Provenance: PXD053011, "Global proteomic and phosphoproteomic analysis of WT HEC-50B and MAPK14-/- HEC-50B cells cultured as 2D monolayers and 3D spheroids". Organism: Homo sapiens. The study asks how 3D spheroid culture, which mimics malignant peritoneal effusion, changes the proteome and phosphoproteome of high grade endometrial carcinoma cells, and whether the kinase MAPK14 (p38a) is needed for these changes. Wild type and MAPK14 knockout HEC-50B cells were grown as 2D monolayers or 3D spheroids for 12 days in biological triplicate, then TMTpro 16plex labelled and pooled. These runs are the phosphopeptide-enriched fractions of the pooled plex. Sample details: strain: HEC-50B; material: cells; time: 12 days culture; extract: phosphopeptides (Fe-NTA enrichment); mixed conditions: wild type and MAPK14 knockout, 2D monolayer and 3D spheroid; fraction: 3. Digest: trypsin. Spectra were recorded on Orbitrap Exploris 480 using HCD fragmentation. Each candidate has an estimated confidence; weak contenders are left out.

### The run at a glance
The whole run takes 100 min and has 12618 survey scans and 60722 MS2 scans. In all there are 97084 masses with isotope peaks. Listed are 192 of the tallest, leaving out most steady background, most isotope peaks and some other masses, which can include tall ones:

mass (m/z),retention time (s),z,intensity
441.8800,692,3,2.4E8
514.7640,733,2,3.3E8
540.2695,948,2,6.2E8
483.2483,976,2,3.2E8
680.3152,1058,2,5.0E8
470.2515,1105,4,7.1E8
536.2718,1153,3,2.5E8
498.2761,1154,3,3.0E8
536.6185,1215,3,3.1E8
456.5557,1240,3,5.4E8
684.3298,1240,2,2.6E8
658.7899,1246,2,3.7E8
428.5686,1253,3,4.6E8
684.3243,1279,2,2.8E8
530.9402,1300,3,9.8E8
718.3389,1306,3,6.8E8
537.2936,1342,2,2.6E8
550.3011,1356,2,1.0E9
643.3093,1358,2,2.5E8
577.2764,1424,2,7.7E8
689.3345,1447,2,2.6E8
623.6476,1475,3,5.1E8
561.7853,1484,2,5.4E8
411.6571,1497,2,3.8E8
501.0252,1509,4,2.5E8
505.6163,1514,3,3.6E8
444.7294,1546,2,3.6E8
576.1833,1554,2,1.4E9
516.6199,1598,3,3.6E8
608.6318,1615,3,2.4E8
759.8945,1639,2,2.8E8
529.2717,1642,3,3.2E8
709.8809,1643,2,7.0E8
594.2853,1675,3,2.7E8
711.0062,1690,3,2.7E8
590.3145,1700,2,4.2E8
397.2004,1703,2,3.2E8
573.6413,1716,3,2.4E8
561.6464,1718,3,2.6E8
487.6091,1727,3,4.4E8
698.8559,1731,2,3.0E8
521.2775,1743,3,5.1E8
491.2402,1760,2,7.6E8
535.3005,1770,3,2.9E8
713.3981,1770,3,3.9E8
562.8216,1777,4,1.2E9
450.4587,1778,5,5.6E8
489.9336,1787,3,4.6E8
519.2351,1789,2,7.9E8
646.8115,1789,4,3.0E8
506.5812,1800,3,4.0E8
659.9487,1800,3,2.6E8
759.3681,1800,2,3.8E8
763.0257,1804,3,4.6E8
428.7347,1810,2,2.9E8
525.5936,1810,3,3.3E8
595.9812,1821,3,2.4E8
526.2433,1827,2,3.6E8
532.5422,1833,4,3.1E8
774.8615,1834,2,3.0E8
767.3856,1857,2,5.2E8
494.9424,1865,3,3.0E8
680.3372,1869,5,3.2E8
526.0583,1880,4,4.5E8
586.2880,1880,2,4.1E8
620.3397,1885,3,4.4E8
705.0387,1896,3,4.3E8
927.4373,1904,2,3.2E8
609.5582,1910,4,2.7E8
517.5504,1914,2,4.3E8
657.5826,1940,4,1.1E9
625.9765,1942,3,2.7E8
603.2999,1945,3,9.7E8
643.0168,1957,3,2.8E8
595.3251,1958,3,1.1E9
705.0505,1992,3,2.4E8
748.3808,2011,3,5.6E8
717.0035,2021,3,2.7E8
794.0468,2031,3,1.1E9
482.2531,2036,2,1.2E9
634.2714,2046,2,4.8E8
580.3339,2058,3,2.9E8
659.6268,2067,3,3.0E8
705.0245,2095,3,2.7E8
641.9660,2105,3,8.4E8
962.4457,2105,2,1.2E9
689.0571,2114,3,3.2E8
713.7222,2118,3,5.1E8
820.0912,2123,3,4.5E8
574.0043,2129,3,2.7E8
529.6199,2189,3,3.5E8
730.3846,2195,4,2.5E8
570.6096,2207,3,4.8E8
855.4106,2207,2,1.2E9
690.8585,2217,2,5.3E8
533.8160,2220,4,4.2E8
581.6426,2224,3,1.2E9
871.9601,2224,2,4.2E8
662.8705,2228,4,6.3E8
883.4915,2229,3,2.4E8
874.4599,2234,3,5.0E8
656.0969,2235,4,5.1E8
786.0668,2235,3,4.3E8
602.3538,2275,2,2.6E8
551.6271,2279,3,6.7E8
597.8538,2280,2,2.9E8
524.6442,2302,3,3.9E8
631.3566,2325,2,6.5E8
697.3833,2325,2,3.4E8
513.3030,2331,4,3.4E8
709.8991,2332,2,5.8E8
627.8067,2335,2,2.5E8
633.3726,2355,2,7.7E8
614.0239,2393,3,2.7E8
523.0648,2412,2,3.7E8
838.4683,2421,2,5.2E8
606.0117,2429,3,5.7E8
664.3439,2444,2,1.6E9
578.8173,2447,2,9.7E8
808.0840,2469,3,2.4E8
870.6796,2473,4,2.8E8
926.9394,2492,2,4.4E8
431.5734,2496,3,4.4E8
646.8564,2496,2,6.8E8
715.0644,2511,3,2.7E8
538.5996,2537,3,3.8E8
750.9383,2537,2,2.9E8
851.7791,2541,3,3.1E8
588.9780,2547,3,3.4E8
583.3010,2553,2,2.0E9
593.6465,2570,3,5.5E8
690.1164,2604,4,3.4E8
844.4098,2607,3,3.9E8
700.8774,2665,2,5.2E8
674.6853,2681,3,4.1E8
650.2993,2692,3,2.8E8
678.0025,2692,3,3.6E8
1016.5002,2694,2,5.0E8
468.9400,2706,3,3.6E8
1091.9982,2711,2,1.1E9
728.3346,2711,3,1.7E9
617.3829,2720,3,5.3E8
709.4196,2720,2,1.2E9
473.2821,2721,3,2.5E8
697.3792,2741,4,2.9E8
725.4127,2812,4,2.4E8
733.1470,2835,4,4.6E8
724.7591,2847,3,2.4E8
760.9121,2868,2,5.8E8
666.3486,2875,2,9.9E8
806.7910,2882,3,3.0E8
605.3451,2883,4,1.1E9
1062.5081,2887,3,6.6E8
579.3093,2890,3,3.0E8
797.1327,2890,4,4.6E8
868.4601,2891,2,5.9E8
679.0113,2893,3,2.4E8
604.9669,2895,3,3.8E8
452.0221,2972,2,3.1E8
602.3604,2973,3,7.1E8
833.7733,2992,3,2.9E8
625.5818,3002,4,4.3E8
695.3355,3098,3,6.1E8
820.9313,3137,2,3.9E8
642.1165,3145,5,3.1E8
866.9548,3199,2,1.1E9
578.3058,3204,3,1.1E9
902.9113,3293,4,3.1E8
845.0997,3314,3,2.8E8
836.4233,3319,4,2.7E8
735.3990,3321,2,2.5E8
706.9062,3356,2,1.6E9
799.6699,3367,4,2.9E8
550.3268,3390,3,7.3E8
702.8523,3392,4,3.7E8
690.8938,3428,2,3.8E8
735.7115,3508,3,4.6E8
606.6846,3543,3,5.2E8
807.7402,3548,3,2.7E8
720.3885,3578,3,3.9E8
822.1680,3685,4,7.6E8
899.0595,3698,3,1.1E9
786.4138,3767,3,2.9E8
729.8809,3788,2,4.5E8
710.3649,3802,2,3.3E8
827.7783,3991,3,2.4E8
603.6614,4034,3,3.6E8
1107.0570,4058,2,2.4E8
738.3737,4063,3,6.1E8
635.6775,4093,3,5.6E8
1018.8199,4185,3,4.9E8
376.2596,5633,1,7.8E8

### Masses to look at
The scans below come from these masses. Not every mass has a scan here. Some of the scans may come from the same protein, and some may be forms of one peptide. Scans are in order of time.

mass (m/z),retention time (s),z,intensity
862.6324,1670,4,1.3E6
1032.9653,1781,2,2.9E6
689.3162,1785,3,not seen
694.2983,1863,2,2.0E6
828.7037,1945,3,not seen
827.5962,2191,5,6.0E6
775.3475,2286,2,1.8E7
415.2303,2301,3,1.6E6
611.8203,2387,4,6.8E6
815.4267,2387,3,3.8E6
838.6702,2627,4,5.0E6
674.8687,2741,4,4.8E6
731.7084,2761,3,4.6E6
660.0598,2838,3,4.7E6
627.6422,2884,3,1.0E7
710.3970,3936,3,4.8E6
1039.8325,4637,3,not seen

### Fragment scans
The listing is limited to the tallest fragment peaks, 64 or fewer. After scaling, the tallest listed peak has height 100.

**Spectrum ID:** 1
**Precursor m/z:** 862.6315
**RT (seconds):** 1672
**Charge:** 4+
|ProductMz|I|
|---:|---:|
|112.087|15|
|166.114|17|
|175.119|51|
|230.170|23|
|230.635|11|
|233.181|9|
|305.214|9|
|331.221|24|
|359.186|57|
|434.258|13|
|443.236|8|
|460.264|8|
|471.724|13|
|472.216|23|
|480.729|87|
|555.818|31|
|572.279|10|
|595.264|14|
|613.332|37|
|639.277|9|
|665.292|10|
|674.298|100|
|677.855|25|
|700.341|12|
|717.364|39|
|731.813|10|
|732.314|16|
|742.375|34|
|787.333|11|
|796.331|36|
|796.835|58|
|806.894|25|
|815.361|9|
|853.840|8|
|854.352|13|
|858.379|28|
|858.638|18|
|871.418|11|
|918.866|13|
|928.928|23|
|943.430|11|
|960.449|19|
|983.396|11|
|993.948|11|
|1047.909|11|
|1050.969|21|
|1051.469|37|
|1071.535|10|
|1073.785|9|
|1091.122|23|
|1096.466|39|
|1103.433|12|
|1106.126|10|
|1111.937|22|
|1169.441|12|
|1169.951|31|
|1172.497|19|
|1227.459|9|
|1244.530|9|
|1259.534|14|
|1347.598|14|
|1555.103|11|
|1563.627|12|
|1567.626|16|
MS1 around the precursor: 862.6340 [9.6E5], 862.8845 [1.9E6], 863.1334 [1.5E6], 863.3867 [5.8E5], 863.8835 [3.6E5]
Candidate sequences:
  [TMTpro]-EK[TMTpro]EDDEEEEDEDASGGDQDQEERR 99%
Source protein: Double-strand-break repair protein rad21 homolog (RAD21, O60216)
Peak identities:
y(1) 175.12
y(2) 331.22
y(2) 2+ 166.11
y(3) 460.26
y(3) 2+ 230.64
y(5) 717.36
y(5) 2+ 359.19
y(7) 960.45
y(7) 2+ 480.73
y(10) 2+ 595.26
y(12) 1347.60
y(12) 2+ 674.30
y(13) 2+ 731.81
y(14) 2+ 796.33
y(15) 2+ 853.84
y(19) 2+ 1111.94
y(20) 2+ 1169.44
b(1) 434.26
b(4) 2+ 555.82
b(5) 2+ 613.33
b(6) 2+ 677.86
b(7) 2+ 742.38
b(8) 2+ 806.89
b(9) 2+ 871.42
b(10) 2+ 928.93
b(12) 2+ 1050.97
b(17) 2+ 1244.53
y(3)-NH3 443.24
y(4)-NH3 572.28
y(5)-NH3 700.34
y(6)-NH3 815.36
y(7)-NH3 943.43
y(7)-H2O 2+ 471.72
y(7)-NH3 2+ 472.22
y(10)-NH3 1172.50
y(11)-NH3 1259.53
y(12)-H2O 2+ 665.29
y(14)-H2O 2+ 787.33
parent-NH3 4+ 858.38
Imm-R-NH3 112.09
cleaved tag 305.21
y(13) 2+ iso1 732.31
y(14) 2+ iso1 796.84
b(12) 2+ iso1 1051.47
y(20) 2+ iso1 1169.95

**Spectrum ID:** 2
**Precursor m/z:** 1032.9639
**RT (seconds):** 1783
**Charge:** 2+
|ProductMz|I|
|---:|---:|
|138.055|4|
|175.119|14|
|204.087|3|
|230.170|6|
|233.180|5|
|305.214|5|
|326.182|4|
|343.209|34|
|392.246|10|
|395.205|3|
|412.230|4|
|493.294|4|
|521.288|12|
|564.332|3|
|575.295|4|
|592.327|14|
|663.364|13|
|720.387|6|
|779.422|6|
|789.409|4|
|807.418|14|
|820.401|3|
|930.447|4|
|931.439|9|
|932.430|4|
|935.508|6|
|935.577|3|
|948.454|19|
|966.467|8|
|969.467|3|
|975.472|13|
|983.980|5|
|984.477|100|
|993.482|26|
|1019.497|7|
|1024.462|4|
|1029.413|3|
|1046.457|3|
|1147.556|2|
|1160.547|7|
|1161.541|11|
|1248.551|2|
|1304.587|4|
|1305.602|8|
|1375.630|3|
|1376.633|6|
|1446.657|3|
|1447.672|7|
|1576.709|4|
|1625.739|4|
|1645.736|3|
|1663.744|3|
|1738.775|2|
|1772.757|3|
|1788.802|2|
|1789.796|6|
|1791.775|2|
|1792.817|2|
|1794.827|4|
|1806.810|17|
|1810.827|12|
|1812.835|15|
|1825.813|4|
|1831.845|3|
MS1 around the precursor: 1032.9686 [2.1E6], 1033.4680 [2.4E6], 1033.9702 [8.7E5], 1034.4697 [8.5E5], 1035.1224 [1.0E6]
Candidate sequences:
  [TMTpro]-SEAAGSPDQGSTYS[Phospho]PAR 98%
Source protein: Chloride channel CLIC-like protein 1 (CLCC1, Q96S66)
Peak identities:
y(1) 175.12
y(3) 343.21
b(1) 392.25
b(2) 521.29
b(3) 592.33
b(4) 663.36
b(5) 720.39
b(6) 807.42
b(8) 1019.50
b(9) 1147.56
y(3)-NH3 326.18
y(4)-H3PO4 412.23
y(5)-H3PO4 575.30
y(8)-H3PO4 820.40
y(9)-H3PO4 948.45
y(9)-NH3 1029.41
y(13)-H3PO4 1304.59
y(15)-H3PO4 1446.66
b(6)-H2O 789.41
b(12)-NH3 1375.63
b(16)-H3PO4 1792.82
a(2) 493.29
a(3) 564.33
a(6) 779.42
parent-H3PO4 2+ 983.98
cleaved tag 305.21

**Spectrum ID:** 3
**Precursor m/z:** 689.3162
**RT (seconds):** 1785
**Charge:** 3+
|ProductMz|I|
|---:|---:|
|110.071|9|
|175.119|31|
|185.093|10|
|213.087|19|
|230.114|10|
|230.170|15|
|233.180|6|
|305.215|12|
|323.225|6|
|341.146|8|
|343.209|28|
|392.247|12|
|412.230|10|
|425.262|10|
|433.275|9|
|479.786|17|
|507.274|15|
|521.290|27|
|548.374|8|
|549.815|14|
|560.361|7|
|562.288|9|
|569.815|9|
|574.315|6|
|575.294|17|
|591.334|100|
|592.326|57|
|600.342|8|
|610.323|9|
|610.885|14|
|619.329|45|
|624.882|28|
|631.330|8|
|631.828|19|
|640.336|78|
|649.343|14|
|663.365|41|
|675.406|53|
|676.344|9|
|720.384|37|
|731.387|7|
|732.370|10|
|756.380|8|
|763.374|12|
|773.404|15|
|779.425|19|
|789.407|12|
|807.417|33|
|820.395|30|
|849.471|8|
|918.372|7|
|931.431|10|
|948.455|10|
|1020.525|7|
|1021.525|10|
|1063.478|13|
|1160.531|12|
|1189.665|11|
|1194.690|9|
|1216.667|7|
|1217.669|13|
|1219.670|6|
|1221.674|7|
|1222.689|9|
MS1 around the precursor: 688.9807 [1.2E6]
Candidate sequences:
  [TMTpro]-SEAAGSPDQGSTYS[Phospho]PAR as its M+1 isotope 99%
Source protein: Chloride channel CLIC-like protein 1 (CLCC1, Q96S66)
Peak identities:
y(1) 175.12
y(3) 343.21
y(8) 918.37
b(1) 392.25
b(2) 521.29
b(3) 592.33
b(4) 663.37
b(5) 720.38
b(6) 807.42
y(4)-H3PO4 412.23
y(5)-H3PO4 575.29
y(6)-H3PO4 676.34
y(7)-H3PO4 763.37
y(8)-H3PO4 820.40
y(9)-H3PO4 948.46
y(10)-H3PO4 1063.48
y(11)-H3PO4 1160.53
b(3)-H2O 574.32
b(6)-H2O 789.41
a(6) 779.43
internal PDQ 341.15
cleaved tag 305.22

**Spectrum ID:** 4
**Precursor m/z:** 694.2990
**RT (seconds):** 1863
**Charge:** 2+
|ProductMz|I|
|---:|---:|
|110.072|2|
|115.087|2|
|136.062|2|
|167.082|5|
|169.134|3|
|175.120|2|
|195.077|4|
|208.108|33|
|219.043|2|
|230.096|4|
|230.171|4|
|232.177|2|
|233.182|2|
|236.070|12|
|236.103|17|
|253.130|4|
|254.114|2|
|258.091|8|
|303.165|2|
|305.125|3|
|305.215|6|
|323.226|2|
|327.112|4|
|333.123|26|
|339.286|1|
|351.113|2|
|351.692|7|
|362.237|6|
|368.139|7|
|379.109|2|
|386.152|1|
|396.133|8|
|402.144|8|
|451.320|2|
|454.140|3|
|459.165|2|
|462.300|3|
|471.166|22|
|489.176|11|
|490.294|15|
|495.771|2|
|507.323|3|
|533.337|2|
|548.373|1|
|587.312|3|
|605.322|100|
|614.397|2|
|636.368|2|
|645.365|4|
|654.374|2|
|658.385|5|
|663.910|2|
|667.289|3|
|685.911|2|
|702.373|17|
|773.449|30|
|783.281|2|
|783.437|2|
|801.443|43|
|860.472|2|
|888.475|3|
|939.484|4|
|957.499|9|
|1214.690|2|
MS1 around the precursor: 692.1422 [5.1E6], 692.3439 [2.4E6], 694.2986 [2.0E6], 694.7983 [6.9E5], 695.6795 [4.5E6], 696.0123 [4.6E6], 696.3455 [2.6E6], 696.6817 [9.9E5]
Candidate sequences:
  [TMTpro]-GQDPVSS[Phospho]PC[Carbamidomethyl]G 99%
Source protein: Chloride channel CLIC-like protein 1 (CLCC1, Q96S66)
Peak identities:
y(2) 236.07
y(3) 333.12
y(7) 783.28
b(1) 362.24
b(2) 490.29
b(3) 605.32
b(4) 702.37
b(5) 801.44
b(6) 888.48
y(4)-H3PO4 402.14
y(5)-H3PO4 489.18
b(3)-H2O 587.31
b(5)-H2O 783.44
b(7)-H3PO4 957.50
a(2) 462.30
a(5) 773.45
internal PC[Carbamidomethyl]-CO 230.10
internal PC[Carbamidomethyl] 258.09
cleaved tag 305.22

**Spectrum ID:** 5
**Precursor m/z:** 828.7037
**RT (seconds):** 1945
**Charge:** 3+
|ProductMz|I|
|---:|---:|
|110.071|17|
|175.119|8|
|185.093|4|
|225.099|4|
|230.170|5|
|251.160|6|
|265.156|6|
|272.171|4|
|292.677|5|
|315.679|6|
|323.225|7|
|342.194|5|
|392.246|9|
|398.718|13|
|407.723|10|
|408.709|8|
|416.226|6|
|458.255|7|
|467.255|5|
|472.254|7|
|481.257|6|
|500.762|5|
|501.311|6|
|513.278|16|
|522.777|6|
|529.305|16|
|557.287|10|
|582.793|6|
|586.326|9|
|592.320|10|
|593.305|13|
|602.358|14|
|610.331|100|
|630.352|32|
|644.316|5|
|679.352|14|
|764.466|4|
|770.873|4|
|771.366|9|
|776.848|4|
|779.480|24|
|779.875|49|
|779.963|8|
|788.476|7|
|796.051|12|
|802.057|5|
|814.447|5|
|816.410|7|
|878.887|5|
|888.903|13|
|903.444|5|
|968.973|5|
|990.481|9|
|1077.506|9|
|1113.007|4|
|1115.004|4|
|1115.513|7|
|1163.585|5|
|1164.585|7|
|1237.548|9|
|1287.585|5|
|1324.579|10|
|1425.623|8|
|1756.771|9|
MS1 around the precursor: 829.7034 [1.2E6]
Candidate sequences:
  [TMTpro]-SHTPSFTSC[Carbamidomethyl]SSSHS[Phospho]PPGPSR 99%
Source protein: RNA-binding protein 20 (RBM20, Q5T481)
Peak identities:
y(1) 175.12
y(4) 416.23
y(5) 513.28
y(6) 610.33
b(1) 392.25
b(2) 529.31
b(2) 2+ 265.16
b(3) 630.35
b(3) 2+ 315.68
b(5) 2+ 407.72
b(6) 2+ 481.26
y(6)-H2O 592.32
y(6)-NH3 593.31
y(7)-H3PO4 679.35
y(8)-H3PO4 816.41
y(8)-H3PO4 2+ 408.71
y(9)-H3PO4 903.44
y(10)-H3PO4 990.48
y(11)-H3PO4 1077.51
y(12)-H3PO4 1237.55
y(13)-H3PO4 1324.58
y(14)-H3PO4 1425.62
y(17)-H3PO4 1756.77
y(17)-H3PO4 2+ 878.89
b(5)-H2O 2+ 398.72
b(6)-H2O 2+ 472.25
b(7)-H2O 2+ 522.78
b(12)-H2O 2+ 776.85
b(14)-H3PO4 2+ 888.90
a(2) 501.31
a(3) 602.36
parent-H3PO4 3+ 796.05
internal PS 185.09
internal SH 225.10
Imm-H 110.07

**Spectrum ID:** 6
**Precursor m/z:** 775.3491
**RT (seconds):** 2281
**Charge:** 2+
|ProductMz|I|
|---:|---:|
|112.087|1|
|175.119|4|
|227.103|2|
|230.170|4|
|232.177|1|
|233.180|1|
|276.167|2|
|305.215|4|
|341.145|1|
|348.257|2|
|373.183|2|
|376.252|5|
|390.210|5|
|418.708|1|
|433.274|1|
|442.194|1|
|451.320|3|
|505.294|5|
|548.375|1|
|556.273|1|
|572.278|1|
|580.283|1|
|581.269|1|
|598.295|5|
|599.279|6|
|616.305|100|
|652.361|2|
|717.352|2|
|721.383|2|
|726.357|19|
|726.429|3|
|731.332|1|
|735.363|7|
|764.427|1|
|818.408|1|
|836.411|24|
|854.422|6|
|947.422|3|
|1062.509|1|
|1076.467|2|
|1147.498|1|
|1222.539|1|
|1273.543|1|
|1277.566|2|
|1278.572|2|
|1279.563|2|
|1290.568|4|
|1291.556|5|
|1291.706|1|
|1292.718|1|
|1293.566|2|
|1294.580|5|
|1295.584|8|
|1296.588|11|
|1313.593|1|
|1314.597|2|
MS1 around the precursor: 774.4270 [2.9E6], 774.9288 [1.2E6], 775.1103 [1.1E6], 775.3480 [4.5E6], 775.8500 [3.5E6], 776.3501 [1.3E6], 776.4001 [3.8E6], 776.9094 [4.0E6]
Candidate sequences:
  [TMTpro]-AEFS[Phospho]DPENTR 99%
Source protein: RNA-binding protein 20 (RBM20, Q5T481)
Peak identities:
y(1) 175.12
y(2) 276.17
y(3) 390.21
y(5) 616.31
y(6) 731.33
b(1) 376.25
b(2) 505.29
b(3) 652.36
y(3)-NH3 373.18
y(5)-H2O 598.30
y(5)-NH3 599.28
y(8)-H3PO4 947.42
y(9)-H3PO4 1076.47
b(4)-H3PO4 721.38
b(5)-H3PO4 836.41
b(7)-H3PO4 1062.51
a(1) 348.26
parent-H3PO4 2+ 726.36
internal PE 227.10
internal PEN 341.15
internal PENT 442.19
Imm-R-NH3 112.09
cleaved tag 305.22

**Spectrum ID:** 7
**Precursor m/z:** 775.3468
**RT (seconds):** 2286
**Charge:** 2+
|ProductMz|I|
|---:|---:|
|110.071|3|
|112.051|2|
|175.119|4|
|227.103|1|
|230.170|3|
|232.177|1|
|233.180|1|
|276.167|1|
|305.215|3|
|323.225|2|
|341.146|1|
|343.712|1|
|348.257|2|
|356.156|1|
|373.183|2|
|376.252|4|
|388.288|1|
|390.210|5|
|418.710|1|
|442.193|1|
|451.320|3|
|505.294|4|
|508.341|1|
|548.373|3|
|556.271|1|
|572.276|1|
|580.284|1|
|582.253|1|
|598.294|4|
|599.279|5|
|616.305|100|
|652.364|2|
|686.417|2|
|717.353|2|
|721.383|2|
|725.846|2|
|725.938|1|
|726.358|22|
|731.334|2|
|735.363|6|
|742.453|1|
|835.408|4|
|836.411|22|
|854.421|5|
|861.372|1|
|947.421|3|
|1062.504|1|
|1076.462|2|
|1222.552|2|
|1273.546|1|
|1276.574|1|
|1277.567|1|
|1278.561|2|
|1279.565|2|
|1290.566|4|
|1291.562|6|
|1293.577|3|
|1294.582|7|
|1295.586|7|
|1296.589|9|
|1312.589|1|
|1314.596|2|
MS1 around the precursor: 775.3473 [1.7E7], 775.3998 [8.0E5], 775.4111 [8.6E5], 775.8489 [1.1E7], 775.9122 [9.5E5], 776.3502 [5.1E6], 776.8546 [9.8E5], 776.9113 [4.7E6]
The same precursor as scan 6 and at about the same time. The peaks in common include that scan's b(1), b(2), b(3), y(1), y(2), y(3), y(5) and y(6).
Candidate sequences:
  [TMTpro]-AEFS[Phospho]DPENTR 99%
Source protein: RNA-binding protein 20 (RBM20, Q5T481)
Peak identities:
y(1) 175.12
y(2) 276.17
y(3) 390.21
y(5) 616.31
y(6) 731.33
b(1) 376.25
b(2) 505.29
b(3) 652.36
y(3)-NH3 373.18
y(5)-H2O 598.29
y(5)-NH3 599.28
y(8)-H3PO4 947.42
y(9)-H3PO4 1076.46
b(4)-H3PO4 721.38
b(5)-H3PO4 836.41
b(7)-H3PO4 1062.50
a(1) 348.26
parent-H3PO4 2+ 726.36
internal PE 227.10
internal PEN 341.15
internal PENT 442.19
cleaved tag 305.22

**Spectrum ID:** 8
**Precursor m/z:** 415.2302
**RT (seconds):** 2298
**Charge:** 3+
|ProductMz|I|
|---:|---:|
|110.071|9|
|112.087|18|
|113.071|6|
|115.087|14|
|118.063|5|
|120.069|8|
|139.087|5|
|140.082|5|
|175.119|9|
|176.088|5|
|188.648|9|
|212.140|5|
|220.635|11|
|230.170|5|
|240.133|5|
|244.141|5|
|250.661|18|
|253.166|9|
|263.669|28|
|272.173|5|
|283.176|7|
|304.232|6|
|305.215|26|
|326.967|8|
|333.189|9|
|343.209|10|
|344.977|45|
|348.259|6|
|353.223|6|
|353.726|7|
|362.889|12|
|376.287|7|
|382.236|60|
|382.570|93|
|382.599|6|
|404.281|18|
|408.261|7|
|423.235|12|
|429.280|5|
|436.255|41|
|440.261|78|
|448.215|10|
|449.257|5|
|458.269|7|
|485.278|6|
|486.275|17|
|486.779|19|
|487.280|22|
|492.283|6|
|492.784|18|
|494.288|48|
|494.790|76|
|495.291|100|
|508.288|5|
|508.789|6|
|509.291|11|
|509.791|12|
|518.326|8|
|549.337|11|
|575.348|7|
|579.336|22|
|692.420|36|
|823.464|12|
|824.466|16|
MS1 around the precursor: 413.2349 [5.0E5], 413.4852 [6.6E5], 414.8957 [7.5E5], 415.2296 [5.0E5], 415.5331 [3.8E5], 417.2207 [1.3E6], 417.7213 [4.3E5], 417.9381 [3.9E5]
Candidate sequences:
  [TMTpro]-MAAPEPAPR 60%
Source protein: Nuclear receptor-binding protein 2 (NRBP2, Q9NSY0), if the peptide is right
Peak identities:
y(1) 175.12
y(2) 272.17
y(3) 343.21
y(4) 440.26
y(4) 2+ 220.64
b(1) 436.26
y(4)-NH3 423.24
a(1) 408.26
Imm-R-NH3 112.09
cleaved tag 305.22

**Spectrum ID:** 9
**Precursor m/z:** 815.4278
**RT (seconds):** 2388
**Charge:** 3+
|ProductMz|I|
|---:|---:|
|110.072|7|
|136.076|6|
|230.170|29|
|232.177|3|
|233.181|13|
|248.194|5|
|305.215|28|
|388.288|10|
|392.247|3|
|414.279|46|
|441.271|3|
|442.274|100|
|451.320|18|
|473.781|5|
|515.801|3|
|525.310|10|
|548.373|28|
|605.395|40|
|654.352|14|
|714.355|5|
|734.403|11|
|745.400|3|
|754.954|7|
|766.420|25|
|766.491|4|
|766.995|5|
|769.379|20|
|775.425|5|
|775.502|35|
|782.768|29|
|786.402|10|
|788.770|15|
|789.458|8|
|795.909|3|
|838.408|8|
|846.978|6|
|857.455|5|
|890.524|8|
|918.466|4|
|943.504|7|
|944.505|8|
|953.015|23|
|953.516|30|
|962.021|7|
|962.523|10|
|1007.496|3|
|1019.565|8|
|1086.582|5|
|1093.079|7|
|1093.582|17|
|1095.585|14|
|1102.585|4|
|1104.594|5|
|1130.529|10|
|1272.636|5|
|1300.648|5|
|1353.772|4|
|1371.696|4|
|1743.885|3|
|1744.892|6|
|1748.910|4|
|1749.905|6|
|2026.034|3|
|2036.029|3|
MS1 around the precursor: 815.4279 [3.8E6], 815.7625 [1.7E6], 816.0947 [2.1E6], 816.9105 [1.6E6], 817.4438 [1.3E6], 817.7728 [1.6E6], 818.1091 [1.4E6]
Candidate sequences:
  [TMTpro]-HPDDS[Phospho]GK[TMTpro]EDGLGPK[TMTpro] 99%
Source protein: RNA-binding protein 20 (RBM20, Q5T481)
Peak identities:
y(1) 451.32
y(2) 548.37
y(3) 605.40
y(5) 775.50
y(6) 890.52
y(7) 1019.57
y(9) 2+ 754.95
b(1) 442.27
b(3) 654.35
b(4) 769.38
y(10)-H3PO4 2+ 789.46
y(11)-H3PO4 2+ 846.98
y(13)-H3PO4 2+ 953.02
b(5)-H3PO4 838.41
b(9)-H3PO4 2+ 786.40
a(1) 414.28
parent-H3PO4 3+ 782.77
internal GK[TMTpro]ED 734.40
Imm-H 110.07
cleaved tag 305.22
y(13)-H3PO4 2+ iso1 953.52

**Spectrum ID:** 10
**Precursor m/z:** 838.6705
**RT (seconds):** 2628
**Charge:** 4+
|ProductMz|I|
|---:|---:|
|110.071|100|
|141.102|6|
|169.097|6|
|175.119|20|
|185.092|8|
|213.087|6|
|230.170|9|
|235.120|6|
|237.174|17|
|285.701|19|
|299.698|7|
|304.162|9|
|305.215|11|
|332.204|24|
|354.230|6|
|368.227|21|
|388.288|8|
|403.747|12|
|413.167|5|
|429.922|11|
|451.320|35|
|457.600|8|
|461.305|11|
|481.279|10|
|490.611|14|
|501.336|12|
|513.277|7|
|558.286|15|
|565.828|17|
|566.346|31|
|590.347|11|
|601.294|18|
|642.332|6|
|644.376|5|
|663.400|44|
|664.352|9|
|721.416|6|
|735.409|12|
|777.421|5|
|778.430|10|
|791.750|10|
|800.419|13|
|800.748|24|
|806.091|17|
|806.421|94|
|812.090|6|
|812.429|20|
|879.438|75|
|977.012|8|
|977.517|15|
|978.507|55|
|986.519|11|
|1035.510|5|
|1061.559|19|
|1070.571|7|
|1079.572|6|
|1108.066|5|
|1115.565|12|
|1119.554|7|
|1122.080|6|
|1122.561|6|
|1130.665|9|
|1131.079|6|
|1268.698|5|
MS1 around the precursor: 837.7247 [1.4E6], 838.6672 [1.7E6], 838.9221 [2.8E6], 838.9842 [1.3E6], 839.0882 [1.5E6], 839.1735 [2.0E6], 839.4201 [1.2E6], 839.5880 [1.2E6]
Candidate sequences:
  [TMTpro]-GVESSDVHPAPTVQQMSS[Phospho]PK[TMTpro]PAEER 70%
  [TMTpro]-GVESSDVHPAPTVQQMS[Phospho]SPK[TMTpro]PAEER 15%
  [TMTpro]-GVESSDVHPAPT[Phospho]VQQMSSPK[TMTpro]PAEER 5%
Source protein: RNA-binding protein 20 (RBM20, Q5T481)
Peak identities (best match):
y(1) 175.12
y(2) 304.16
y(5) 601.29
y(7) 2+ 565.83
b(2) 461.31
b(3) 590.35
b(6) 879.44
b(7) 978.51
b(8) 1115.57
b(8) 2+ 558.29
b(10) 2+ 642.33
Imm-H 110.07
cleaved tag 305.22

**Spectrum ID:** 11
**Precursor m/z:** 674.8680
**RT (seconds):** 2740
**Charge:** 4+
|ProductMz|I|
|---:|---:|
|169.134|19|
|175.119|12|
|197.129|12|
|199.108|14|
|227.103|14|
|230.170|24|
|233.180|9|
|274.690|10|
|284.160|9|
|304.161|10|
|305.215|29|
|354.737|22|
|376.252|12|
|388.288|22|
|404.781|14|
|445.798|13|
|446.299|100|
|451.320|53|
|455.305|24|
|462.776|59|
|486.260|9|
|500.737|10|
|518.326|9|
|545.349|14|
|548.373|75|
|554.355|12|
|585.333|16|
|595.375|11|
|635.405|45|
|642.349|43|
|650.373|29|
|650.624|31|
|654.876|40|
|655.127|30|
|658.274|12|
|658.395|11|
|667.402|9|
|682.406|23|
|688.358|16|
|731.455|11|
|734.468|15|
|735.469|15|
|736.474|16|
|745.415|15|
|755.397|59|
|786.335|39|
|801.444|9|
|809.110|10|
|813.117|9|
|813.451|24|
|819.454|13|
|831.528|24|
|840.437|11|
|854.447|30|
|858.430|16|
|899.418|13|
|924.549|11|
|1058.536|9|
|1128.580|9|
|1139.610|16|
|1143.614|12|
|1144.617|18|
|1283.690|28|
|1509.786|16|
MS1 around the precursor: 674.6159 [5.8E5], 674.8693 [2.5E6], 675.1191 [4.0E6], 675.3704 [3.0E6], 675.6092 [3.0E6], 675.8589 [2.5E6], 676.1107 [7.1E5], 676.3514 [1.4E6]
Candidate sequences:
  [TMTpro]-AK[TMTpro]T[Phospho]PTPEPFDSETRK[TMTpro] 80%
  [TMTpro]-AK[TMTpro]TPT[Phospho]PEPFDSETRK[TMTpro] 20%
Source protein: Nuclear receptor-binding protein 2 (NRBP2, Q9NSY0)
Peak identities (best match):
y(1) 451.32
y(3) 2+ 354.74
y(5) 924.55
y(5) 2+ 462.78
y(8) 1283.69
y(8) 2+ 642.35
y(10) 1509.79
y(10) 2+ 755.40
y(12) 2+ 854.45
b(1) 376.25
b(2) 2+ 404.78
b(3)-H3PO4 2+ 446.30
b(5)-H3PO4 2+ 545.35
b(5)-H2O 2+ 585.33
b(7)-H3PO4 2+ 658.40
parent-H3PO4 4+ 650.37
cleaved tag 305.22
parent-H3PO4 4+ iso1 650.62

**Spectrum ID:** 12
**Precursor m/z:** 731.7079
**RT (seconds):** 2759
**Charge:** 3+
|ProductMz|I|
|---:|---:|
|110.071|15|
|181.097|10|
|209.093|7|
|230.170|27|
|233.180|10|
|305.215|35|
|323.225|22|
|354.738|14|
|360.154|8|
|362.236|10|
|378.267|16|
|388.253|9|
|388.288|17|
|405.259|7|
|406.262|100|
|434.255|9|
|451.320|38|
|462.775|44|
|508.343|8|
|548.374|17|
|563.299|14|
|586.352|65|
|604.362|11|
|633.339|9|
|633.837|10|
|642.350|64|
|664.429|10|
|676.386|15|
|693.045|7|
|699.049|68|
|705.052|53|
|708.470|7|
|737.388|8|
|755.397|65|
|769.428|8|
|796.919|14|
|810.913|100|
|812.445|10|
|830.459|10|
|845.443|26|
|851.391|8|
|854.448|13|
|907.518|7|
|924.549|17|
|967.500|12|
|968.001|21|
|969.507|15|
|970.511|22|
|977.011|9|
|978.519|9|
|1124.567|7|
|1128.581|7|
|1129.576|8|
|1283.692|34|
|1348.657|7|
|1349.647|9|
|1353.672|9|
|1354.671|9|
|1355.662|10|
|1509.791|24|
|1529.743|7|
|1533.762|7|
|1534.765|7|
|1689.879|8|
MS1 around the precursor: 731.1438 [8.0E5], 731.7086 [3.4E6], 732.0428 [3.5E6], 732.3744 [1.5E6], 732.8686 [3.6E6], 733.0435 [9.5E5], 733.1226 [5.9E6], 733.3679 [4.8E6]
Candidate sequences:
  [TMTpro]-TPT[Phospho]PEPFDSETRK[TMTpro] 99%
Source protein: Nuclear receptor-binding protein 2 (NRBP2, Q9NSY0)
Peak identities:
y(1) 451.32
y(3) 708.47
y(3) 2+ 354.74
y(5) 924.55
y(5) 2+ 462.78
y(8) 1283.69
y(8) 2+ 642.35
y(10) 1509.79
y(10) 2+ 755.40
b(1) 406.26
y(5)-NH3 907.52
y(8)-H2O 2+ 633.34
y(8)-NH3 2+ 633.84
y(11)-H3PO4 2+ 796.92
y(12)-H3PO4 1689.88
y(12)-H3PO4 2+ 845.44
b(3)-H3PO4 586.35
b(5)-H3PO4 812.45
a(1) 378.27
parent-H3PO4 3+ 699.05
internal PFD 360.15
cleaved tag 305.22

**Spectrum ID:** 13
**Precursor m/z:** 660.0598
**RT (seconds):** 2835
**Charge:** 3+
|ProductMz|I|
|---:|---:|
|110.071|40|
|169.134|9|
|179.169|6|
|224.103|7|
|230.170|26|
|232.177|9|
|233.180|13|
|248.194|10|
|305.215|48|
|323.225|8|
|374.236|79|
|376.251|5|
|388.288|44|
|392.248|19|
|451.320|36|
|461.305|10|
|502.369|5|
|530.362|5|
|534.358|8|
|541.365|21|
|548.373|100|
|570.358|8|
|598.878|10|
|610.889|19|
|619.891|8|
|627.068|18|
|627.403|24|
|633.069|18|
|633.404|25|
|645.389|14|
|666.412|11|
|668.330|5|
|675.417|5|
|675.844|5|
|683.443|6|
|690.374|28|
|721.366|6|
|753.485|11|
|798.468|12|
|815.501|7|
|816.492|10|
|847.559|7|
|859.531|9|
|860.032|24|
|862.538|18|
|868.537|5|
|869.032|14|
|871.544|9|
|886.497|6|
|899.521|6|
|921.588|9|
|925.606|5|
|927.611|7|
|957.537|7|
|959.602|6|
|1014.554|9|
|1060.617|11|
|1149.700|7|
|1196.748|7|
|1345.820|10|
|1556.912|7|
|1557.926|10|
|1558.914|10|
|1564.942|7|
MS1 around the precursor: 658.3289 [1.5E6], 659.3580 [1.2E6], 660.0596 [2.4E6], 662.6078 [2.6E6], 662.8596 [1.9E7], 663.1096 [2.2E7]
Candidate sequences:
  [TMTpro]-S[Phospho]PVLDTK[TMTpro]PK[TMTpro] as its M+1 isotope 99%
Source protein: Chloride channel CLIC-like protein 1 (CLCC1, Q96S66)
Peak identities:
y(1) 451.32
y(2) 548.37
y(4) 2+ 541.37
y(5) 1196.75
y(5) 2+ 598.88
y(8) 2+ 753.49
b(3) 668.33
y(2)-H2O 530.36
b(3)-H3PO4 570.36
b(4)-H3PO4 683.44
b(5)-H3PO4 798.47
b(6)-H3PO4 899.52
b(7)-H3PO4 2+ 666.41
parent-H3PO4 3+ 627.07
cleaved tag 305.22
parent-H3PO4 3+ iso1 627.40

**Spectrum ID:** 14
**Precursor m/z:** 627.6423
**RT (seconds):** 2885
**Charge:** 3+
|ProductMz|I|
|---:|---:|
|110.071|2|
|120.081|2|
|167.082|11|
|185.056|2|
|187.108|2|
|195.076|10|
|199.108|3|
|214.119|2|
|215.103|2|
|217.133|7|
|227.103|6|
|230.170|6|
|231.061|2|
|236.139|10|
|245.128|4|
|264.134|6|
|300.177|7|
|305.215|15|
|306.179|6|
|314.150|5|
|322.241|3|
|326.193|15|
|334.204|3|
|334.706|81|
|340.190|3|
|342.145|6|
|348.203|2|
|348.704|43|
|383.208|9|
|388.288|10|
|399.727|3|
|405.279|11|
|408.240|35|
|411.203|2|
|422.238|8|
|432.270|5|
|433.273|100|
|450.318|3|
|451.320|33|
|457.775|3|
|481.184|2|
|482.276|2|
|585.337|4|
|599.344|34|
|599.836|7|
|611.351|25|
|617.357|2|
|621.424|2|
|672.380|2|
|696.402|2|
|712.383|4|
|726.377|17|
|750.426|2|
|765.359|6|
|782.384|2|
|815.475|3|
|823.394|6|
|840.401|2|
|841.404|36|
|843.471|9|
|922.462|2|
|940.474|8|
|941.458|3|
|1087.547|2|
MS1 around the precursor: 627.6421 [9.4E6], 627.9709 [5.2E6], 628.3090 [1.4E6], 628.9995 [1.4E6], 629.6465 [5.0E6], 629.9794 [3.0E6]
Candidate sequences:
  [TMTpro]-QPS[Phospho]PFVDDC[Carbamidomethyl]K[TMTpro] 99%
Source protein: RNA-binding protein 20 (RBM20, Q5T481)
Peak identities:
y(1) 451.32
y(2) 611.35
y(2) 2+ 306.18
y(3) 726.38
y(4) 841.40
y(5) 940.47
y(6) 1087.55
b(1) 433.27
y(4)-H2O 823.39
y(5)-H2O 922.46
b(3)-H3PO4 599.34
b(4)-H3PO4 696.40
b(5)-H3PO4 843.47
a(1) 405.28
internal VD-CO 187.11
internal VD 215.10
internal PF-CO 217.13
internal DD 231.06
internal PF 245.13
Imm-F 120.08
cleaved tag 305.22

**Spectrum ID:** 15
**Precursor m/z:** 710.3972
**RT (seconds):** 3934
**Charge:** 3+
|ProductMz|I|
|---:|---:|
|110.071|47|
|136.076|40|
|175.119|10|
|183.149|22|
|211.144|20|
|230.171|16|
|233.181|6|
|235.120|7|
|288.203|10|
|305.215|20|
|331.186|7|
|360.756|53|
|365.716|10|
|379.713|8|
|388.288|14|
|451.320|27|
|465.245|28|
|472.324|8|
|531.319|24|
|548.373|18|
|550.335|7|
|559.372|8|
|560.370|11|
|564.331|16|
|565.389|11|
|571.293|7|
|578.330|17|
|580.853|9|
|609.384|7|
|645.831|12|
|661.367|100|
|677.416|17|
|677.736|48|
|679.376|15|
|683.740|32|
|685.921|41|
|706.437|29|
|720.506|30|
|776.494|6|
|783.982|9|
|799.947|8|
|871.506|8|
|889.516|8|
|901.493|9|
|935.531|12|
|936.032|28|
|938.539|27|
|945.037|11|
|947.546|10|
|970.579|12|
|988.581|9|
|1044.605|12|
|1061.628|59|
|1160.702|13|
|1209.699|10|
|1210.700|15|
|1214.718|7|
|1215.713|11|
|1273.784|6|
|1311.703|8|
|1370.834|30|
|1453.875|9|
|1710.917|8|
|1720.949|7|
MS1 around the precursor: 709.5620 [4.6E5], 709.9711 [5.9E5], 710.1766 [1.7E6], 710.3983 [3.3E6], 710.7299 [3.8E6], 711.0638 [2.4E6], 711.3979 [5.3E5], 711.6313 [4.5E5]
Candidate sequences:
  [TMTpro]-C[Carbamidomethyl]LT[Phospho]PLVPEDLRK[TMTpro] 99%
Source protein: Double-strand-break repair protein rad21 homolog (RAD21, O60216)
Peak identities:
y(1) 451.32
y(3) 720.51
y(3) 2+ 360.76
y(6) 1061.63
y(6) 2+ 531.32
y(7) 1160.70
y(7) 2+ 580.85
y(8) 1273.78
y(9) 1370.83
y(9) 2+ 685.92
b(1) 465.25
b(2) 578.33
y(5)-NH3 947.55
y(6)-NH3 1044.61
y(10)-H3PO4 1453.88
y(11)-H3PO4 2+ 783.98
b(3)-H3PO4 661.37
b(5)-H3PO4 871.51
b(6)-H3PO4 970.58
b(9)-H3PO4 1311.70
a(2) 550.34
parent-H3PO4 3+ 677.74
internal PL-CO 183.15
internal PL 211.14
cleaved tag 305.22

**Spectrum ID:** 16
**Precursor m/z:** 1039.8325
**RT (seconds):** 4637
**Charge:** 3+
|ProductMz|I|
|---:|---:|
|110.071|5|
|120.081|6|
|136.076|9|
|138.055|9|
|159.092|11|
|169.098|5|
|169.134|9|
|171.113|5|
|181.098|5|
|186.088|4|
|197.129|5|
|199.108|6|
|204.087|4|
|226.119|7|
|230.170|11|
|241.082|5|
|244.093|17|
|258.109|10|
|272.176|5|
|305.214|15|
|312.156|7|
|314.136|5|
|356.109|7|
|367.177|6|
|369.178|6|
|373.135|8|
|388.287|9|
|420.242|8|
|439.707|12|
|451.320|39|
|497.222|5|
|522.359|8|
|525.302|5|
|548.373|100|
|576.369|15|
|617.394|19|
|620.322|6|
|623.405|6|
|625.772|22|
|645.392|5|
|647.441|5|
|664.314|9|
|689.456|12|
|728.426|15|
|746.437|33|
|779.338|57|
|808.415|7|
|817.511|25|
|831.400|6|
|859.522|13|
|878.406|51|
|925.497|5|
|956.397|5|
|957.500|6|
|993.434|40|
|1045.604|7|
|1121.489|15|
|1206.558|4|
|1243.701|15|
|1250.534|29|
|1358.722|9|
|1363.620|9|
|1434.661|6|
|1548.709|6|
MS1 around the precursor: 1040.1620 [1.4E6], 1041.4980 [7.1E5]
Candidate sequences:
  [TMTpro]-DEDDVDQELANIDPTWIES[Phospho]PK[TMTpro] 99%
Source protein: SRSF protein kinase 2 (SRPK2, P78362)
Peak identities:
y(1) 451.32
y(2) 548.37
y(5) 957.50
b(1) 420.24
b(3) 664.31
b(4) 779.34
b(5) 878.41
b(6) 993.43
b(7) 1121.49
b(8) 1250.53
b(9) 1363.62
b(10) 1434.66
b(11) 1548.71
y(3)-H3PO4 617.39
y(4)-H3PO4 746.44
y(5)-H3PO4 859.52
y(6)-H3PO4 1045.60
y(8)-H3PO4 1243.70
y(9)-H3PO4 1358.72
internal PT-CO 171.11
internal PT-H2O 181.10
internal AN 186.09
internal PT 199.11
internal DQ 244.09
internal QE 258.11
internal DPT 314.14
internal DQE 373.14
Imm-W 159.09
cleaved tag 305.21

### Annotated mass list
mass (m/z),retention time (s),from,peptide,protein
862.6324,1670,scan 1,[TMTpro]-EK[TMTpro]EDDEEEEDEDASGGDQDQEERR,RAD21
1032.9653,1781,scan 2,[TMTpro]-SEAAGSPDQGSTYS[Phospho]PAR,CLCC1
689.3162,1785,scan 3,[TMTpro]-SEAAGSPDQGSTYS[Phospho]PAR as its M+1 isotope,CLCC1
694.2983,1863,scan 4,[TMTpro]-GQDPVSS[Phospho]PC[Carbamidomethyl]G,CLCC1
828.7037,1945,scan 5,[TMTpro]-SHTPSFTSC[Carbamidomethyl]SSSHS[Phospho]PPGPSR,RBM20
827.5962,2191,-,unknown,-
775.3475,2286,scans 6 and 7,[TMTpro]-AEFS[Phospho]DPENTR,RBM20
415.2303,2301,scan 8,[TMTpro]-MAAPEPAPR (uncertain),"NRBP2, if the peptide is right"
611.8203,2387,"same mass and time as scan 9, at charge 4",[TMTpro]-HPDDS[Phospho]GK[TMTpro]EDGLGPK[TMTpro],RBM20
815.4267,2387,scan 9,[TMTpro]-HPDDS[Phospho]GK[TMTpro]EDGLGPK[TMTpro],RBM20
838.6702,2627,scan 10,[TMTpro]-GVESSDVHPAPTVQQMSS[Phospho]PK[TMTpro]PAEER (site uncertain),RBM20
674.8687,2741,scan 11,[TMTpro]-AK[TMTpro]T[Phospho]PTPEPFDSETRK[TMTpro] (site uncertain),NRBP2
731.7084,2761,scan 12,[TMTpro]-TPT[Phospho]PEPFDSETRK[TMTpro],NRBP2
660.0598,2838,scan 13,[TMTpro]-S[Phospho]PVLDTK[TMTpro]PK[TMTpro] as its M+1 isotope,CLCC1
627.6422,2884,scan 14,[TMTpro]-QPS[Phospho]PFVDDC[Carbamidomethyl]K[TMTpro],RBM20
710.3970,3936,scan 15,[TMTpro]-C[Carbamidomethyl]LT[Phospho]PLVPEDLRK[TMTpro],RAD21
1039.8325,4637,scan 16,[TMTpro]-DEDDVDQELANIDPTWIES[Phospho]PK[TMTpro],SRPK2

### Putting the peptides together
- Scans 1 and 15: 2 peptides of Double-strand-break repair protein rad21 homolog (RAD21, O60216). These scans cover residues 392-403 and 532-555 of its 631 residues.
- Scans 2, 3, 4 and 13: 3 peptides of Chloride channel CLIC-like protein 1 (CLCC1, Q96S66). These scans cover residues 464-472, 519-535 and 542-551 of its 551 residues.
- Scans 5, 6, 7, 9, 10 and 14: 5 peptides of RNA-binding protein 20 (RBM20, Q5T481). These scans cover residues 647-666, 797-810, 873-882, 1031-1055 and 1058-1067 of its 1227 residues.
- Scans 11 and 12: 2 peptides of Nuclear receptor-binding protein 2 (NRBP2, Q9NSY0). These scans cover residues 407-421 of its 501 residues. Scan 8 may belong here too.